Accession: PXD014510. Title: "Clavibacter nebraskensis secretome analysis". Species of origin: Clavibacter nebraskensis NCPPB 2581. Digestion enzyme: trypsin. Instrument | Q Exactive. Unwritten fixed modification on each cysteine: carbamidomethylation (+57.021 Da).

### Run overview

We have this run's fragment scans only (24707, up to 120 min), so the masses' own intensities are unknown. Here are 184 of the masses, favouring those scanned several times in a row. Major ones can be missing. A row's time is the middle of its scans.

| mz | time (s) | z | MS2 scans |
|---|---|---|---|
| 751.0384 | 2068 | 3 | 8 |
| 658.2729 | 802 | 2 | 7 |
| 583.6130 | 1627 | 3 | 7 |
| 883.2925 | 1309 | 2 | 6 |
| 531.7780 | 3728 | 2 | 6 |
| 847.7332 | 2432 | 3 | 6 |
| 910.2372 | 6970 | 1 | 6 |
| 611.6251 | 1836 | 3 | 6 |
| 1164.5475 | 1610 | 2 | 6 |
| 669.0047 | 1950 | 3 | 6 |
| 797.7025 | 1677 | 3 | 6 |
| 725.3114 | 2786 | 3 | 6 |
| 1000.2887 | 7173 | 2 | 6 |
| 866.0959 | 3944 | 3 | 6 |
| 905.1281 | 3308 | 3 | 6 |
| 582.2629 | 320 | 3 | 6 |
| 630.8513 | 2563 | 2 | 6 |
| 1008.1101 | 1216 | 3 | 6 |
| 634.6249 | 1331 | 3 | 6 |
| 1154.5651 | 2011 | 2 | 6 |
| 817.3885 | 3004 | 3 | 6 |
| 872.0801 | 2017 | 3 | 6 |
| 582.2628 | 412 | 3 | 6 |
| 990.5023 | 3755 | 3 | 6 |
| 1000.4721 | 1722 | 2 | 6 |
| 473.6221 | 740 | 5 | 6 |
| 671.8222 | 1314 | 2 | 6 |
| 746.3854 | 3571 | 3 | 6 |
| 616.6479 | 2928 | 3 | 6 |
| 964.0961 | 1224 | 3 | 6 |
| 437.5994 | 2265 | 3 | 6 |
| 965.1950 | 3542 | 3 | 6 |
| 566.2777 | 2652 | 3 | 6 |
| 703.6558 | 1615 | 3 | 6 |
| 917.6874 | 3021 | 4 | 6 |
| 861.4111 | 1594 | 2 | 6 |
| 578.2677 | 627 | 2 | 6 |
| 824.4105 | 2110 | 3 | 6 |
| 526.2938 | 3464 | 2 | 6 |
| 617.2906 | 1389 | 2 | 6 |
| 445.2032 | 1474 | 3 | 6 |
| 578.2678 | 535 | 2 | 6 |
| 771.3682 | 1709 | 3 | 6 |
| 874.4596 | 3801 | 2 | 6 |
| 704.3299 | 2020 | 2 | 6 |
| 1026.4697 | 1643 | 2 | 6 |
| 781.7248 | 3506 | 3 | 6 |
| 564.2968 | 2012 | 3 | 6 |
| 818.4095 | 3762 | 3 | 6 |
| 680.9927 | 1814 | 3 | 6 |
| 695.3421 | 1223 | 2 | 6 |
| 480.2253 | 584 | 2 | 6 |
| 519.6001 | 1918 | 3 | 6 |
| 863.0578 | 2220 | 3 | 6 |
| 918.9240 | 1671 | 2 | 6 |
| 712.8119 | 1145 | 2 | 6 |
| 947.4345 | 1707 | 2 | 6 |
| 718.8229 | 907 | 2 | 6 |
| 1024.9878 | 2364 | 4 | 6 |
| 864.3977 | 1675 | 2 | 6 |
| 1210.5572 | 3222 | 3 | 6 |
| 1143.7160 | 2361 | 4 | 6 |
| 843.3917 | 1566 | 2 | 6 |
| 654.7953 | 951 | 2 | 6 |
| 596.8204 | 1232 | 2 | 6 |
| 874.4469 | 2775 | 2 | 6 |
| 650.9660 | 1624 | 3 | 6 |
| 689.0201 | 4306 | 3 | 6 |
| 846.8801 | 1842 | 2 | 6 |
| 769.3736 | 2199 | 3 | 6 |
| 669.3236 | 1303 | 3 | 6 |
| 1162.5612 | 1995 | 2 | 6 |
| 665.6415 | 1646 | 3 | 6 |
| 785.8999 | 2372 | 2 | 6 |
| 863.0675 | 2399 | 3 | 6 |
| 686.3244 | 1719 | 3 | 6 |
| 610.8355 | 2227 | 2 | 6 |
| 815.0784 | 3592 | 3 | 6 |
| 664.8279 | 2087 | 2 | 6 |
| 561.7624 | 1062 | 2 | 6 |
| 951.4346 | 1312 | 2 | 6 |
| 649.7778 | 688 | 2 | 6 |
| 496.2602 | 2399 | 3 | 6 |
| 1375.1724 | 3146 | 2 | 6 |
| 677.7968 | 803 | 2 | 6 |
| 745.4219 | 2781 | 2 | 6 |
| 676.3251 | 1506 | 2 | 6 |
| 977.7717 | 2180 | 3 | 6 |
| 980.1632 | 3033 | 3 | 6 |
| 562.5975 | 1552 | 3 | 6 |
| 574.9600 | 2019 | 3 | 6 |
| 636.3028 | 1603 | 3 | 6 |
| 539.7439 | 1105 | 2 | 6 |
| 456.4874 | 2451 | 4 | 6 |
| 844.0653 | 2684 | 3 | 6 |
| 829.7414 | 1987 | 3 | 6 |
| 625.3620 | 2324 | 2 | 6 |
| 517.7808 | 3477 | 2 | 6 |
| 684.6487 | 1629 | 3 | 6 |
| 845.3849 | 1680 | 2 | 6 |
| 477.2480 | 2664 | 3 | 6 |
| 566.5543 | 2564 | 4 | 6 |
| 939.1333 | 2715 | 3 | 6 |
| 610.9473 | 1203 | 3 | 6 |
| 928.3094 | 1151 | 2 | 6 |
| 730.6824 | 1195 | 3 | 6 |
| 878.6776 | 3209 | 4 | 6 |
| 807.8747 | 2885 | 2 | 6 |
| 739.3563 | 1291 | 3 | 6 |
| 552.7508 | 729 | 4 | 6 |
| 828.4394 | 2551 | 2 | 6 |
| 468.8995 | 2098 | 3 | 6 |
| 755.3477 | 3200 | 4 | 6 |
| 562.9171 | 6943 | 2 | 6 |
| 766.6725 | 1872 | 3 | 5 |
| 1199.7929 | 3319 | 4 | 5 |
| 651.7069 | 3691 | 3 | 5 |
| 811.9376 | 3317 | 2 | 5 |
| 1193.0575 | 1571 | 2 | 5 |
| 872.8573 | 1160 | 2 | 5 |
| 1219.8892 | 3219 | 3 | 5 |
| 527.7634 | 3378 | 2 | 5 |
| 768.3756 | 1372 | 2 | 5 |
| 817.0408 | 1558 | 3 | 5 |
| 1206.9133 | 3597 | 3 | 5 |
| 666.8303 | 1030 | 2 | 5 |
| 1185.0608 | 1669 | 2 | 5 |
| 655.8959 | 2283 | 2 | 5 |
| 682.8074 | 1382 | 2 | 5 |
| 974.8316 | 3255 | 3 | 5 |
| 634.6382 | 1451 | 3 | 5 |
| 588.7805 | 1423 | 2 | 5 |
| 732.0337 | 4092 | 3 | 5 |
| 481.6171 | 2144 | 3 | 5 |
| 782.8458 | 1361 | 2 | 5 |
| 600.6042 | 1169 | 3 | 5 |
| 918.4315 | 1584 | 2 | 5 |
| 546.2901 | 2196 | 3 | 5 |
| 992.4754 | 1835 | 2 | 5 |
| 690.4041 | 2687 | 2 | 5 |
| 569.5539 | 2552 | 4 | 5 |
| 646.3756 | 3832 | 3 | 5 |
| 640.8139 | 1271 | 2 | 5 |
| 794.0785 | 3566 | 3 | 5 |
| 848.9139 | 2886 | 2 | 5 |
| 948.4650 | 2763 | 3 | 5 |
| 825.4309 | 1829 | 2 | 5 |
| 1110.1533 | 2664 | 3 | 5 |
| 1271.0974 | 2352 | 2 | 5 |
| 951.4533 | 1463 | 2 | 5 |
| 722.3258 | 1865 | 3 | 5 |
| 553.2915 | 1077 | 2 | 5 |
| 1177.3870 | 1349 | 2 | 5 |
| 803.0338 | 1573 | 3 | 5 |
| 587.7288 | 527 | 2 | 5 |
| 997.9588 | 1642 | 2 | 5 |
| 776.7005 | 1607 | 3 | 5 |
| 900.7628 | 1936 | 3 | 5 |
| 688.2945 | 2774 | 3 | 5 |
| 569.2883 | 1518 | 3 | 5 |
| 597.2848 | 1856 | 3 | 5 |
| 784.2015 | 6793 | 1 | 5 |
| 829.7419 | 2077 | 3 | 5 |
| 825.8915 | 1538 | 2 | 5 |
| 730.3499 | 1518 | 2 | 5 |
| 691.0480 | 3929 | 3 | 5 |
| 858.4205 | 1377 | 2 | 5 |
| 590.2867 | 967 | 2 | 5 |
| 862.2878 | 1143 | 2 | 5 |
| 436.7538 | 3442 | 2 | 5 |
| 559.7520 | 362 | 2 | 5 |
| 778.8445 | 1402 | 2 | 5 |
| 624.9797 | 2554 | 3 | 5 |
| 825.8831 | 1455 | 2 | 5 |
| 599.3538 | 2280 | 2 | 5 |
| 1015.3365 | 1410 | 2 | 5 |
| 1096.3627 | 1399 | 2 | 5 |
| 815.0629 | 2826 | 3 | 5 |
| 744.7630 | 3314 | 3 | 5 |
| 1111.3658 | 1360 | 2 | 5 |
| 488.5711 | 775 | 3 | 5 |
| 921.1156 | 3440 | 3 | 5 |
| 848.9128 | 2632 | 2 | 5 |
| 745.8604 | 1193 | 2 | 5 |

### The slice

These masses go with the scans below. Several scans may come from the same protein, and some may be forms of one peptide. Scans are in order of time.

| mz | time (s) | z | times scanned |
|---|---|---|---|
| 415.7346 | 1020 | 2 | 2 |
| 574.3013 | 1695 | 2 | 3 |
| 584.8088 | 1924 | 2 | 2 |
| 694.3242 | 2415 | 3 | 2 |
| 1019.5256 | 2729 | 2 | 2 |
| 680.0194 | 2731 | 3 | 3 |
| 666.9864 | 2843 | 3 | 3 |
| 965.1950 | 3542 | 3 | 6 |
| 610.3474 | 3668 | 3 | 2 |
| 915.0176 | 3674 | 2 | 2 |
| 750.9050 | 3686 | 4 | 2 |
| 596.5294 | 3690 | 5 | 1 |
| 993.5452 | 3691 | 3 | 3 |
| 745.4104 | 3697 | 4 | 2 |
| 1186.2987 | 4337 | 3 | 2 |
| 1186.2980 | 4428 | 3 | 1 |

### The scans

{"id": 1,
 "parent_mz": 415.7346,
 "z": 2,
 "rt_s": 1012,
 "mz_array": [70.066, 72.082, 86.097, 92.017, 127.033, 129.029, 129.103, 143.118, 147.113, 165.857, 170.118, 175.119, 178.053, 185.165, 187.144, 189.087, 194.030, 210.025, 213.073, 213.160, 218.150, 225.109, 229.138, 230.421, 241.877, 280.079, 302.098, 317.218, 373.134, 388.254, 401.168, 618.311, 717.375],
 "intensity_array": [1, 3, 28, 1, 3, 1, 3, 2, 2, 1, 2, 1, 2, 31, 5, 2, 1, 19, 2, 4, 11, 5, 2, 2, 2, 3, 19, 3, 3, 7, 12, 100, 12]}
Putative IDs:
1. IVDDAVAK - 99%
Source protein: Secreted 5'-nucleotidase (CMN_01095, A0AAI8ZHI1)
Annotation:
147.113: y1
218.150: y2
317.218: y3
388.254: y4
618.311: y6
717.375: y7
213.160: b2
129.103: y1-H2O
185.165: a2
302.098: int DDA
401.168: int VDDA
72.082: immonium V
86.097: immonium L/I

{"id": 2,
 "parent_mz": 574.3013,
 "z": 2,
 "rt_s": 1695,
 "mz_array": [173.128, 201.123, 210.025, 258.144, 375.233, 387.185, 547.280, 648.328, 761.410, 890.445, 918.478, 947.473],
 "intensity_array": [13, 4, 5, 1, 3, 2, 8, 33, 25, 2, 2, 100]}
Putative IDs:
1. TVGEITGDVTR - 99%
Source protein: Secreted 5'-nucleotidase (CMN_01095, A0AAI8ZHI1)
Annotation:
375.233: y3
547.280: y5
648.328: y6
761.410: y7
890.445: y8
947.473: y9
201.123: b2
258.144: b3
387.185: b4
173.128: a2

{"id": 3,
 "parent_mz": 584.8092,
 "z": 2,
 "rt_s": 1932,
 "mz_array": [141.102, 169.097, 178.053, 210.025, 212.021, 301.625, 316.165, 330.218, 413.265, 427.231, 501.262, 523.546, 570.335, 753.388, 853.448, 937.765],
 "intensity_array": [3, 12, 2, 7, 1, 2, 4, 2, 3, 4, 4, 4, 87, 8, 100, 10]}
Putative IDs:
1. PAFPADPAVQR - 75%
Source protein: Secreted 5'-nucleotidase (CMN_01095, A0AAI8ZHI1), if the peptide is right
Annotation:
570.335: y5
853.448: y8
427.231: y8²⁺
169.097: b2
316.165: b3
141.102: a2

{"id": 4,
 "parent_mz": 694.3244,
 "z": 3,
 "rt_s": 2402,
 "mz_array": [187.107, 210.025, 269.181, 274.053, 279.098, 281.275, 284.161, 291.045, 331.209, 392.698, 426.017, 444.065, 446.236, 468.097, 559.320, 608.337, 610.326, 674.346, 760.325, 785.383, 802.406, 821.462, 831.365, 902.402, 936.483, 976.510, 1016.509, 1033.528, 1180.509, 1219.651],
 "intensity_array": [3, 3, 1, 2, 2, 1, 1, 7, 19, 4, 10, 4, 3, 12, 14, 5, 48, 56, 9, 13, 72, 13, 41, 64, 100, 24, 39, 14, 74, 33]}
Putative IDs:
1. GTTEHAYAAYDVQDIDGVR - 99%
Source protein: Secreted 5'-nucleotidase (CMN_01095, A0AAI8ZHI1)
Annotation:
331.209: y3
446.236: y4
559.320: y5
674.346: y6
802.406: y7
1016.509: y9
760.325: b7
831.365: b8
902.402: b9
785.383: y7-NH3
392.698: y7-H2O²⁺
279.098: int YD

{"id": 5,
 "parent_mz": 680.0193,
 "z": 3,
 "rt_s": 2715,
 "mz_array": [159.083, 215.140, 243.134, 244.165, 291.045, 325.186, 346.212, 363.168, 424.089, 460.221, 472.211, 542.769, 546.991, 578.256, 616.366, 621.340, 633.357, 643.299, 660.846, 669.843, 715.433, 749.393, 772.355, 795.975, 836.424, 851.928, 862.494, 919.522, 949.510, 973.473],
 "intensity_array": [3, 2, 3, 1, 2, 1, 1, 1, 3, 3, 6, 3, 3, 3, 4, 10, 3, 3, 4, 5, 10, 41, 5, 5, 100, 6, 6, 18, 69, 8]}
Putative IDs:
1. LETTSSTAGAAVISGAFQQAK - 90%
Source protein: Secreted 5'-nucleotidase (CMN_01095, A0AAI8ZHI1)
Annotation:
346.212: y3
621.340: y5
749.393: y7
836.424: y8
949.510: y9
243.134: b2
215.140: a2
363.168: int SGAF

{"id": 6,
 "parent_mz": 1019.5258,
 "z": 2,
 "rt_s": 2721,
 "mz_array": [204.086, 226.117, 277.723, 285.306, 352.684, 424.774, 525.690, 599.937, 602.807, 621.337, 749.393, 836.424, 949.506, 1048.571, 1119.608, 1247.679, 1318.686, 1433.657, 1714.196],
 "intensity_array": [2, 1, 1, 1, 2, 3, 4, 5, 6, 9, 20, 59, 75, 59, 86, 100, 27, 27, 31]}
The same neutral mass as scan 5, in a different charge state and at about the same time. Recurring here: that scan's y5, y7, y8 and y9.
Putative IDs:
1. LETTSSTAGAAVISGAFQQAK - 90%
Source protein: Secreted 5'-nucleotidase (CMN_01095, A0AAI8ZHI1)
Annotation:
621.337: y5
749.393: y7
836.424: y8
949.506: y9
1048.571: y10
1119.608: y11
1247.679: y13
1318.686: y14

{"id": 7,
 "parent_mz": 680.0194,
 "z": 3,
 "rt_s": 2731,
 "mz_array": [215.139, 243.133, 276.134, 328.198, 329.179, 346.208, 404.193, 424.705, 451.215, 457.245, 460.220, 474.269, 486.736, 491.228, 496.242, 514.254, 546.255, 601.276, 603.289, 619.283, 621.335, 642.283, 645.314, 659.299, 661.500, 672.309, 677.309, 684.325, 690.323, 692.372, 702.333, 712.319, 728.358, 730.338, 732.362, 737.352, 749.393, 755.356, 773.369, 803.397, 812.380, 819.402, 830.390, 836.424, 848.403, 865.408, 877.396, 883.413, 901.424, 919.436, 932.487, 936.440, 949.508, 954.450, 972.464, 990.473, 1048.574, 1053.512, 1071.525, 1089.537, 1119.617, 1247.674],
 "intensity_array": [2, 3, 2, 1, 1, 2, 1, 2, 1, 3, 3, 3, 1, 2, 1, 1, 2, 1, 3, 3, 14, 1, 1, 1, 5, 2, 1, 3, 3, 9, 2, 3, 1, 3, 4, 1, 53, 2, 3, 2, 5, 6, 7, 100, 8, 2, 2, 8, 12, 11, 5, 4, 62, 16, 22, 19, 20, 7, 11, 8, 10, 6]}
The same precursor as scan 5 and at about the same time. Recurring here: scan 5's b2, y3, y5, y7, y8 and y9.
Putative IDs:
1. LETTSSTAGAAVISGAFQQAK - 99%
Source protein: Secreted 5'-nucleotidase (CMN_01095, A0AAI8ZHI1)
Annotation:
346.208: y3
474.269: y4
621.335: y5
692.372: y6
749.393: y7
836.424: y8
949.508: y9
1048.574: y10
1119.617: y11
1247.674: y13
243.133: b2
848.403: b9
919.436: b10
990.473: b11
1089.537: b12
328.198: y3-H2O
329.179: y3-NH3
457.245: y4-NH3
732.362: y7-NH3
819.402: y8-NH3
932.487: y9-NH3
514.254: b5-H2O
601.276: b6-H2O
702.333: b7-H2O
773.369: b8-H2O
830.390: b9-H2O
901.424: b10-H2O
972.464: b11-H2O
1071.525: b12-H2O
215.139: a2
276.134: int FQ
404.193: int FQQ

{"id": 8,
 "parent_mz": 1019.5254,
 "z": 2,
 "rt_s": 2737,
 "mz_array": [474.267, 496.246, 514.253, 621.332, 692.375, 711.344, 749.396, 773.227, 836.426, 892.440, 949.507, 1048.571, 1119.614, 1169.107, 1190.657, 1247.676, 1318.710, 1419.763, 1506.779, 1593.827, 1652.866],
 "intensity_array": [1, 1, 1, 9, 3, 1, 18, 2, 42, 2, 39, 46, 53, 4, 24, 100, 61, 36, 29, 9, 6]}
The same neutral mass as scan 7, in a different charge state and at about the same time. The peaks in common include that scan's y5, y6, y7, y8, y9, y10, y11 and y13.
Putative IDs:
1. LETTSSTAGAAVISGAFQQAK - 99%
Source protein: Secreted 5'-nucleotidase (CMN_01095, A0AAI8ZHI1)
Annotation:
474.267: y4
621.332: y5
692.375: y6
749.396: y7
836.426: y8
949.507: y9
1048.571: y10
1119.614: y11
1190.657: y12
1247.676: y13
1318.710: y14
1419.763: y15
1506.779: y16
1593.827: y17
514.253: b5-H2O

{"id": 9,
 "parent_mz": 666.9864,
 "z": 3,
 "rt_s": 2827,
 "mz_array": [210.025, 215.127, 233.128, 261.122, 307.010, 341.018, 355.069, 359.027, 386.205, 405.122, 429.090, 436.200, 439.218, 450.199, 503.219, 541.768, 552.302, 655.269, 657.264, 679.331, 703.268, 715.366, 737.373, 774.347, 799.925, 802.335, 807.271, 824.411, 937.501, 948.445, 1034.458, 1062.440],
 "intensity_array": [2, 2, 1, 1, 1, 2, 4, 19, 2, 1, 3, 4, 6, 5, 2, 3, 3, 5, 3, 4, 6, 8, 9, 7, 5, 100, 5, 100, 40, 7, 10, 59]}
Putative IDs:
1. VTDHSDFPYISANLYEK - 99%
Source protein: Secreted 5'-nucleotidase (CMN_01095, A0AAI8ZHI1)
Annotation:
439.218: y3
552.302: y4
737.373: y6
824.411: y7
937.501: y8
655.269: b6
802.335: b7
450.199: b8²⁺
1062.440: b9
1034.458: a9
233.128: int PY-CO
261.122: int PY
386.205: int ISAN

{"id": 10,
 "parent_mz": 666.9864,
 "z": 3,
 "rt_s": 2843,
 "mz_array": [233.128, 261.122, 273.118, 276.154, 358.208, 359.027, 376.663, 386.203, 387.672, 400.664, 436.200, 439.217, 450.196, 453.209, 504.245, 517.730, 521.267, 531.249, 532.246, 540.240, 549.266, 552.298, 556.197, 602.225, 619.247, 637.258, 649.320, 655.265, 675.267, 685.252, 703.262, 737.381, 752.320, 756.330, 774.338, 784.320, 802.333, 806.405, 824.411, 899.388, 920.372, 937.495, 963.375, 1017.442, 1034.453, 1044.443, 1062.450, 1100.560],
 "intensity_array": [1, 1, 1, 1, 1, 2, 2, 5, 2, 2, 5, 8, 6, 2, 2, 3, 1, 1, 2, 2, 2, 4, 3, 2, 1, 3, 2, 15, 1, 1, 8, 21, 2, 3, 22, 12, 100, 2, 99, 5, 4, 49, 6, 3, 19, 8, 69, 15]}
The same precursor as scan 9 and at about the same time. Shared peaks include that scan's b7, b8²⁺, b9, y3, y4, y6, y7 and y8.
Putative IDs:
1. VTDHSDFPYISANLYEK - 99%
Source protein: Secreted 5'-nucleotidase (CMN_01095, A0AAI8ZHI1)
Annotation:
276.154: y2
439.217: y3
552.298: y4
737.381: y6
824.411: y7
937.495: y8
1100.560: y9
453.209: b4
540.240: b5
655.265: b6
802.333: b7
899.388: b8
450.196: b8²⁺
1062.450: b9
649.320: y5-NH3
806.405: y7-H2O
637.258: b6-H2O
784.320: b7-H2O
1044.443: b9-H2O
774.338: a7
1034.453: a9
233.128: int PY-CO
261.122: int PY
273.118: int SAN
386.203: int ISAN

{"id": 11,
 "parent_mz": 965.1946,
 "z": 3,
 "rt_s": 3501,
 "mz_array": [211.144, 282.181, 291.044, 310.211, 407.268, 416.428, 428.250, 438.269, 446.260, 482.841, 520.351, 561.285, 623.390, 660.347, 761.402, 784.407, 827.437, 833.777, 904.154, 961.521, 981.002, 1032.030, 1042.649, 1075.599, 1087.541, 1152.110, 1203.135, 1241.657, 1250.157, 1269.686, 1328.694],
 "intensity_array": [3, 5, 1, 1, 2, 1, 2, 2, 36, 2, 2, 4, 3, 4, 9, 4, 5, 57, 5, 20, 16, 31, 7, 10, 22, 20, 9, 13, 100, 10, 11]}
Putative IDs:
1. ALPLPVLQTGSYGTNLGHLSLTVDPTTK - 90%
Source protein: Secreted 5'-nucleotidase (CMN_01095, A0AAI8ZHI1)
Annotation:
446.260: y4
561.285: y5
660.347: y6
761.402: y7
961.521: y9
827.437: y16²⁺
981.002: y19²⁺
1152.110: y22²⁺
1250.157: y24²⁺
282.181: b3
428.250: y4-H2O
1241.657: y24-NH3²⁺
211.144: int LP
310.211: int LPV
438.269: int PVLQ
520.351: int PLPVL

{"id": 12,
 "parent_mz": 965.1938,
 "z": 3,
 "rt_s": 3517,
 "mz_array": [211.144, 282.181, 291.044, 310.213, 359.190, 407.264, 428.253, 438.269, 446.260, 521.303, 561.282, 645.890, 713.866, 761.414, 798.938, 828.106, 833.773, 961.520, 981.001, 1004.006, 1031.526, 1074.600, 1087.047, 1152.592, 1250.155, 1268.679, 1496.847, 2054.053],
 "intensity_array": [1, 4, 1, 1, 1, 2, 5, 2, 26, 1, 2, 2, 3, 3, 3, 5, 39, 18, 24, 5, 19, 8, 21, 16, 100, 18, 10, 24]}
Same precursor as scan 11 and at about the same time. Recurring here: scan 11's b3, y4, y5, y9, y19²⁺ and y24²⁺.
Putative IDs:
1. ALPLPVLQTGSYGTNLGHLSLTVDPTTK - 90%
Source protein: Secreted 5'-nucleotidase (CMN_01095, A0AAI8ZHI1)
Annotation:
446.260: y4
561.282: y5
961.520: y9
1074.600: y10
1268.679: y12
798.938: y15²⁺
981.001: y19²⁺
1031.526: y20²⁺
1250.155: y24²⁺
282.181: b3
428.253: y4-H2O
1087.047: y21-NH3²⁺
211.144: int LP
310.213: int LPV
407.264: int PLPV
438.269: int PVLQ

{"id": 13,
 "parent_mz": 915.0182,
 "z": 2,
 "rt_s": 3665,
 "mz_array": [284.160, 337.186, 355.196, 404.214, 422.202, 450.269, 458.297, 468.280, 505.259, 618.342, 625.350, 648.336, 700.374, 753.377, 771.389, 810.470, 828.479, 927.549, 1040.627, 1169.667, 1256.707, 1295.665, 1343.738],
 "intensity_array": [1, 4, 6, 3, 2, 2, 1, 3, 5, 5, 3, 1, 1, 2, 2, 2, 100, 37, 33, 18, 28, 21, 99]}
Putative IDs:
1. ALTSISSELVPLLTAEGK - 99%
Source protein: Secreted 5'-nucleotidase (CMN_01095, A0AAI8ZHI1)
Annotation:
404.214: y4
505.259: y5
618.342: y6
828.479: y8
927.549: y9
1040.627: y10
1169.667: y11
1256.707: y12
1343.738: y13
810.470: y8-H2O
355.196: b4-H2O
468.280: b5-H2O
771.389: b8-H2O
625.350: int PLLTAE

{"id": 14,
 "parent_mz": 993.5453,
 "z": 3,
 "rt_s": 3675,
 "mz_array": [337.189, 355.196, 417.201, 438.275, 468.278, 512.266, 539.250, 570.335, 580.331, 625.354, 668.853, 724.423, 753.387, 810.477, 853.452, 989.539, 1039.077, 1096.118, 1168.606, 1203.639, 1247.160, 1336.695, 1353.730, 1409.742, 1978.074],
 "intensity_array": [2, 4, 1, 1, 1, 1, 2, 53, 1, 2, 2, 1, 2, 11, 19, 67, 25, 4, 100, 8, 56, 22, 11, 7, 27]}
Putative IDs:
1. ALTSISSELVPLLTAEGKPAFPADPAVQR - 90%
Source protein: Secreted 5'-nucleotidase (CMN_01095, A0AAI8ZHI1)
Annotation:
570.335: y5
853.452: y8
1168.606: y11
1353.730: y13
1978.074: y19
989.539: y19²⁺
1039.077: y20²⁺
1203.639: y23²⁺
1247.160: y24²⁺
1336.695: y13-NH3
668.853: y13-NH3²⁺
355.196: b4-H2O
468.278: b5-H2O
625.354: int PLLTAE

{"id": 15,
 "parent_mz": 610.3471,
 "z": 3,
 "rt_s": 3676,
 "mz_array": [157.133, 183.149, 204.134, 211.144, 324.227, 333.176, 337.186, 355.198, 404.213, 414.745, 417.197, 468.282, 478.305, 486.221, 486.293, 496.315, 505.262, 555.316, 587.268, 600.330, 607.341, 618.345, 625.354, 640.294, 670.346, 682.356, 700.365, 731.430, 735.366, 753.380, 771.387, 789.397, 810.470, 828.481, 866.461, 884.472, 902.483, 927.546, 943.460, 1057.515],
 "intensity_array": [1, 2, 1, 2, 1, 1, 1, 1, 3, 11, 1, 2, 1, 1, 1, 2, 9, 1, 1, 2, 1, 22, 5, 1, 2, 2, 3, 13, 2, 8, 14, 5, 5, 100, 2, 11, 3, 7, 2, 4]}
The same neutral mass as scan 13, in a different charge state and at about the same time. Recurring here: that scan's y4, y5, y6, y8 and y9.
Putative IDs:
1. ALTSISSELVPLLTAEGK - 99%
Source protein: Secreted 5'-nucleotidase (CMN_01095, A0AAI8ZHI1)
Annotation:
204.134: y2
333.176: y3
404.213: y4
505.262: y5
618.345: y6
731.430: y7
828.481: y8
414.745: y8²⁺
927.546: y9
486.293: b5
789.397: b8
902.483: b9
600.330: y6-H2O
810.470: y8-H2O
355.198: b4-H2O
468.282: b5-H2O
555.316: b6-H2O
771.387: b8-H2O
884.472: b9-H2O
157.133: a2
183.149: int PL-CO
211.144: int PL
324.227: int PLL
417.197: int ISSE
496.315: int PLLTA
625.354: int PLLTAE

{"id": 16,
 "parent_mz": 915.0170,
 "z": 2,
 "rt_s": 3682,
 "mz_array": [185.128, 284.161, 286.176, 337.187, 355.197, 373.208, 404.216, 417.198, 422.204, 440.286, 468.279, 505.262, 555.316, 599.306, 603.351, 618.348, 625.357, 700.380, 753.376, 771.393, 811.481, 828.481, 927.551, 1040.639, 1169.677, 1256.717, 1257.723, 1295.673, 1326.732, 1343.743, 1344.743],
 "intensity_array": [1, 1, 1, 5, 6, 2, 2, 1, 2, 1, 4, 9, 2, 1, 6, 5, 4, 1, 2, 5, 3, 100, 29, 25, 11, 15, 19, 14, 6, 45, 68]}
The same neutral mass as scan 15, at another charge and at about the same time. The peaks in common include scan 15's y4, y5, y6, y8 and y9.
Putative IDs:
1. ALTSISSELVPLLTAEGK - 99%
Source protein: Secreted 5'-nucleotidase (CMN_01095, A0AAI8ZHI1)
Annotation:
404.216: y4
505.262: y5
618.348: y6
828.481: y8
927.551: y9
1040.639: y10
1169.677: y11
1256.717: y12
1343.743: y13
185.128: b2
286.176: b3
373.208: b4
355.197: b4-H2O
468.279: b5-H2O
555.316: b6-H2O
771.393: b8-H2O
417.198: int ISSE
625.357: int PLLTAE
1257.723: y12 M+1
1344.743: y13 M+1

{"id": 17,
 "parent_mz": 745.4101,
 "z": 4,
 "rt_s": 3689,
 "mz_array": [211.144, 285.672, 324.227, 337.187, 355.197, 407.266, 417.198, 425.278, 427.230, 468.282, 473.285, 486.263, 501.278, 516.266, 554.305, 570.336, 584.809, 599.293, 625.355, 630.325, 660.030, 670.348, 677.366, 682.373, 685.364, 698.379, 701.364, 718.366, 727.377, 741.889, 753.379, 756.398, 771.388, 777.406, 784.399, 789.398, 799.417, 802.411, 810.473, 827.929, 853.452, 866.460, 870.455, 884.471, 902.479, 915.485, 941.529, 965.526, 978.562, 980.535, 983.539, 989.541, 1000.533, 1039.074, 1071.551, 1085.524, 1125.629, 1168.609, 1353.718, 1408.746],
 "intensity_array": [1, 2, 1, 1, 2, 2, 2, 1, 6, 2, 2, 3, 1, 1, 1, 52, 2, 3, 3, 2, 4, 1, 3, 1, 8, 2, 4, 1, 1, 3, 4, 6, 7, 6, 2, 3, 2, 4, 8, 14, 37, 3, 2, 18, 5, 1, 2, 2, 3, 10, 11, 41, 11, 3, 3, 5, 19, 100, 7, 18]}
The same neutral mass as scan 14, in a different charge state and at about the same time. The peaks in common include scan 14's y5, y8, y11, y13, y19²⁺ and y20²⁺.
Putative IDs:
1. ALTSISSELVPLLTAEGKPAFPADPAVQR - 99%
Source protein: Secreted 5'-nucleotidase (CMN_01095, A0AAI8ZHI1)
Annotation:
473.285: y4
570.336: y5
285.672: y5²⁺
685.364: y6
756.398: y7
853.452: y8
427.230: y8²⁺
1071.551: y10
1168.609: y11
584.809: y11²⁺
1353.718: y13
677.366: y13²⁺
741.889: y14²⁺
777.406: y15²⁺
827.929: y16²⁺
884.471: y17²⁺
989.541: y19²⁺
660.030: y19³⁺
1039.074: y20²⁺
789.398: b8
902.479: b9
980.535: y19-H2O²⁺
355.197: b4-H2O
468.282: b5-H2O
771.388: b8-H2O
983.539: b10-H2O
211.144: int PL
324.227: int PLL
417.198: int ISSE
425.278: int PLLT
625.355: int PLLTAE

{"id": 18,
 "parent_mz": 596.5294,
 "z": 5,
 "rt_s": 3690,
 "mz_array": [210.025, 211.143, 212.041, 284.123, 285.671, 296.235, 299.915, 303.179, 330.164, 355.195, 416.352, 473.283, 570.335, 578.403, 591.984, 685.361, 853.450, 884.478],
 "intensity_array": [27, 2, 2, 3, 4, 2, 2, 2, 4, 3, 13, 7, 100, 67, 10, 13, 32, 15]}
The same neutral mass as scan 17, at another charge and at about the same time. The peaks in common include scan 17's y4, y5, y5²⁺, y6, y8 and y17²⁺.
Putative IDs:
1. ALTSISSELVPLLTAEGKPAFPADPAVQR - 60%
Source protein: Secreted 5'-nucleotidase (CMN_01095, A0AAI8ZHI1), if the peptide is right
Annotation:
303.179: y2
473.283: y4
570.335: y5
285.671: y5²⁺
685.361: y6
853.450: y8
884.478: y17²⁺
355.195: b4-H2O
211.143: int PL
284.123: int PAD
330.164: int SEL

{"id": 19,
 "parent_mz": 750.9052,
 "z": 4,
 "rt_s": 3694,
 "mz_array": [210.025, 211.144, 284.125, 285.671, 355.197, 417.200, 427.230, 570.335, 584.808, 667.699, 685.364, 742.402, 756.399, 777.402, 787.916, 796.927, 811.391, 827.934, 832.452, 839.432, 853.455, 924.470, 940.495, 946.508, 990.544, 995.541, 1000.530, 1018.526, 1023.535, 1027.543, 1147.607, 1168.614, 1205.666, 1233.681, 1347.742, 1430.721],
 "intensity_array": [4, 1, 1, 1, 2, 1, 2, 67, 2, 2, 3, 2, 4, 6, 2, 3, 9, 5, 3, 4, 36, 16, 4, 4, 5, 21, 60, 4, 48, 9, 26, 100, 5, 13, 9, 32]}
Putative IDs:
1. ALTSISSELVPLLTAEGKPAFPADPAVQR plus a sodium ion in place of a proton (+21.982 Da), site not determined - 40%
Source protein: Secreted 5'-nucleotidase (CMN_01095, A0AAI8ZHI1), if the peptide is right
Annotation:
570.335: y5
285.671: y5²⁺
685.364: y6
756.399: y7
853.455: y8
427.230: y8²⁺
1000.530: y9
1168.614: y11
584.808: y11²⁺
777.402: y15²⁺
827.934: y16²⁺
811.391: b8
924.470: b9
1023.535: b10
1233.681: b12
355.197: b4-H2O
995.541: a10
211.144: int PL
284.125: int PAD

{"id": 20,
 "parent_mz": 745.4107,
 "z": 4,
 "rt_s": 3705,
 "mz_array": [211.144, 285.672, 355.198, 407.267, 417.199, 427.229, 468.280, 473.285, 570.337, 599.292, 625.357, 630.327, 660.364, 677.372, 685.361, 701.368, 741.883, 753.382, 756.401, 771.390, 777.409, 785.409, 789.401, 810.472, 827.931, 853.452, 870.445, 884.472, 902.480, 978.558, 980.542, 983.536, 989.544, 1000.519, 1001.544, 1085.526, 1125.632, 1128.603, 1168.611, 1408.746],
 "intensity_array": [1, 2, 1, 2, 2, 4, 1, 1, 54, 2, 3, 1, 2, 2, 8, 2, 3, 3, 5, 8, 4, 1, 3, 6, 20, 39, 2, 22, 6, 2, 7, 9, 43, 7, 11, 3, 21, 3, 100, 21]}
Same neutral mass as scan 14, in a different charge state and at about the same time. Shared peaks include that scan's y5, y8, y11 and y19²⁺.
Putative IDs:
1. ALTSISSELVPLLTAEGKPAFPADPAVQR - 99%
Source protein: Secreted 5'-nucleotidase (CMN_01095, A0AAI8ZHI1)
Annotation:
473.285: y4
570.337: y5
285.672: y5²⁺
685.361: y6
756.401: y7
853.452: y8
427.229: y8²⁺
1000.519: y9
1168.611: y11
677.372: y13²⁺
741.883: y14²⁺
777.409: y15²⁺
827.931: y16²⁺
884.472: y17²⁺
989.544: y19²⁺
660.364: b7
789.401: b8
902.480: b9
1001.544: b10
980.542: y19-H2O²⁺
355.198: b4-H2O
468.280: b5-H2O
771.390: b8-H2O
983.536: b10-H2O
211.144: int PL
417.199: int ISSE
625.357: int PLLTAE

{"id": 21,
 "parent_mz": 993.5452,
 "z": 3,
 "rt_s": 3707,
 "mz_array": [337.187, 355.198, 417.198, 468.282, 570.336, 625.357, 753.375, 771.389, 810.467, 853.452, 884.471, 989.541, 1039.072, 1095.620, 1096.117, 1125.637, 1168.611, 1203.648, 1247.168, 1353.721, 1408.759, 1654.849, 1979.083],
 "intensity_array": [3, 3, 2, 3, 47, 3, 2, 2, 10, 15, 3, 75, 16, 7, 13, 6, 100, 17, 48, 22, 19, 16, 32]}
The same neutral mass as scan 20, at another charge and at about the same time. Recurring here: scan 20's y5, y8, y11, y17²⁺ and y19²⁺.
Putative IDs:
1. ALTSISSELVPLLTAEGKPAFPADPAVQR - 90%
Source protein: Secreted 5'-nucleotidase (CMN_01095, A0AAI8ZHI1)
Annotation:
570.336: y5
853.452: y8
1168.611: y11
1353.721: y13
1654.849: y16
884.471: y17²⁺
989.541: y19²⁺
1039.072: y20²⁺
1095.620: y21²⁺
1203.648: y23²⁺
1247.168: y24²⁺
1979.083: b20
355.198: b4-H2O
468.282: b5-H2O
771.389: b8-H2O
417.198: int ISSE
625.357: int PLLTAE
1096.117: y21²⁺ M+1

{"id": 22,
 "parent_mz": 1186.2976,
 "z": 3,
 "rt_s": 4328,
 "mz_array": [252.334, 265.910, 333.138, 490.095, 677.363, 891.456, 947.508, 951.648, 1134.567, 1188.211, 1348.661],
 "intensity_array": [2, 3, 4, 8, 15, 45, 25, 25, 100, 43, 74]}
Putative IDs:
1. VAFVGATTEALPELVSPAGIATLDVGSVVDASTATAR - 60%
Source protein: Secreted 5'-nucleotidase (CMN_01095, A0AAI8ZHI1), if the peptide is right
Annotation:
677.363: y7
891.456: y9
1134.567: y12
1348.661: y14

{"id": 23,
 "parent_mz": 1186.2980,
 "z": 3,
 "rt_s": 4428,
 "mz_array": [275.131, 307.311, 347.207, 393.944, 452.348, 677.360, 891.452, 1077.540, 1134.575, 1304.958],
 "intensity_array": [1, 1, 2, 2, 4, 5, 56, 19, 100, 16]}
Putative IDs:
1. VAFVGATTEALPELVSPAGIATLDVGSVVDASTATAR - 60%
Source protein: Secreted 5'-nucleotidase (CMN_01095, A0AAI8ZHI1), if the peptide is right
Annotation:
347.207: y3
677.360: y7
891.452: y9
1077.540: y11
1134.575: y12

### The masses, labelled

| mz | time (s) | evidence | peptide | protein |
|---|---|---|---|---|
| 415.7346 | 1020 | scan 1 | IVDDAVAK | Secreted 5'-nucleotidase (A0AAI8ZHI1) |
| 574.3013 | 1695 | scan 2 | TVGEITGDVTR | Secreted 5'-nucleotidase (A0AAI8ZHI1) |
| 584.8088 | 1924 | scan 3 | PAFPADPAVQR (uncertain) | Secreted 5'-nucleotidase (A0AAI8ZHI1), if the peptide is right |
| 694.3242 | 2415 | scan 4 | GTTEHAYAAYDVQDIDGVR | Secreted 5'-nucleotidase (A0AAI8ZHI1) |
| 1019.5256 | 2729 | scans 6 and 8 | LETTSSTAGAAVISGAFQQAK | Secreted 5'-nucleotidase (A0AAI8ZHI1) |
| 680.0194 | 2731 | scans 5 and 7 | LETTSSTAGAAVISGAFQQAK | Secreted 5'-nucleotidase (A0AAI8ZHI1) |
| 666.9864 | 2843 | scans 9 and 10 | VTDHSDFPYISANLYEK | Secreted 5'-nucleotidase (A0AAI8ZHI1) |
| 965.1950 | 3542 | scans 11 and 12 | ALPLPVLQTGSYGTNLGHLSLTVDPTTK | Secreted 5'-nucleotidase (A0AAI8ZHI1) |
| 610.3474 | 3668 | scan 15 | ALTSISSELVPLLTAEGK | Secreted 5'-nucleotidase (A0AAI8ZHI1) |
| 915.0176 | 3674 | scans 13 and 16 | ALTSISSELVPLLTAEGK | Secreted 5'-nucleotidase (A0AAI8ZHI1) |
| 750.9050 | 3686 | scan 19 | ALTSISSELVPLLTAEGKPAFPADPAVQR, carrying a sodium ion in place of a proton (+21.982 Da) at an undetermined site (only a guess) | Secreted 5'-nucleotidase (A0AAI8ZHI1), if the peptide is right |
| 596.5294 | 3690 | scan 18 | ALTSISSELVPLLTAEGKPAFPADPAVQR (uncertain) | Secreted 5'-nucleotidase (A0AAI8ZHI1), if the peptide is right |
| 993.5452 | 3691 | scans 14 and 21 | ALTSISSELVPLLTAEGKPAFPADPAVQR | Secreted 5'-nucleotidase (A0AAI8ZHI1) |
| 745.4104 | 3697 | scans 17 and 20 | ALTSISSELVPLLTAEGKPAFPADPAVQR | Secreted 5'-nucleotidase (A0AAI8ZHI1) |
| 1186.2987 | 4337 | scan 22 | VAFVGATTEALPELVSPAGIATLDVGSVVDASTATAR (uncertain) | Secreted 5'-nucleotidase (A0AAI8ZHI1), if the peptide is right |
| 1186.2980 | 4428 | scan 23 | VAFVGATTEALPELVSPAGIATLDVGSVVDASTATAR (uncertain) | Secreted 5'-nucleotidase (A0AAI8ZHI1), if the peptide is right |

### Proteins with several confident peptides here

- Scans 1, 2, 4, 5, 6, 7, 8, 9, 10, 11, 12, 13, 14, 15, 16, 17, 20 and 21: 8 peptides of Secreted 5'-nucleotidase (CMN_01095, A0AAI8ZHI1). These scans cover residues 58-78, 138-173, 280-344 and 352-362 of its 715 residues. Scans 3, 18, 19, 22 and 23 may belong here too.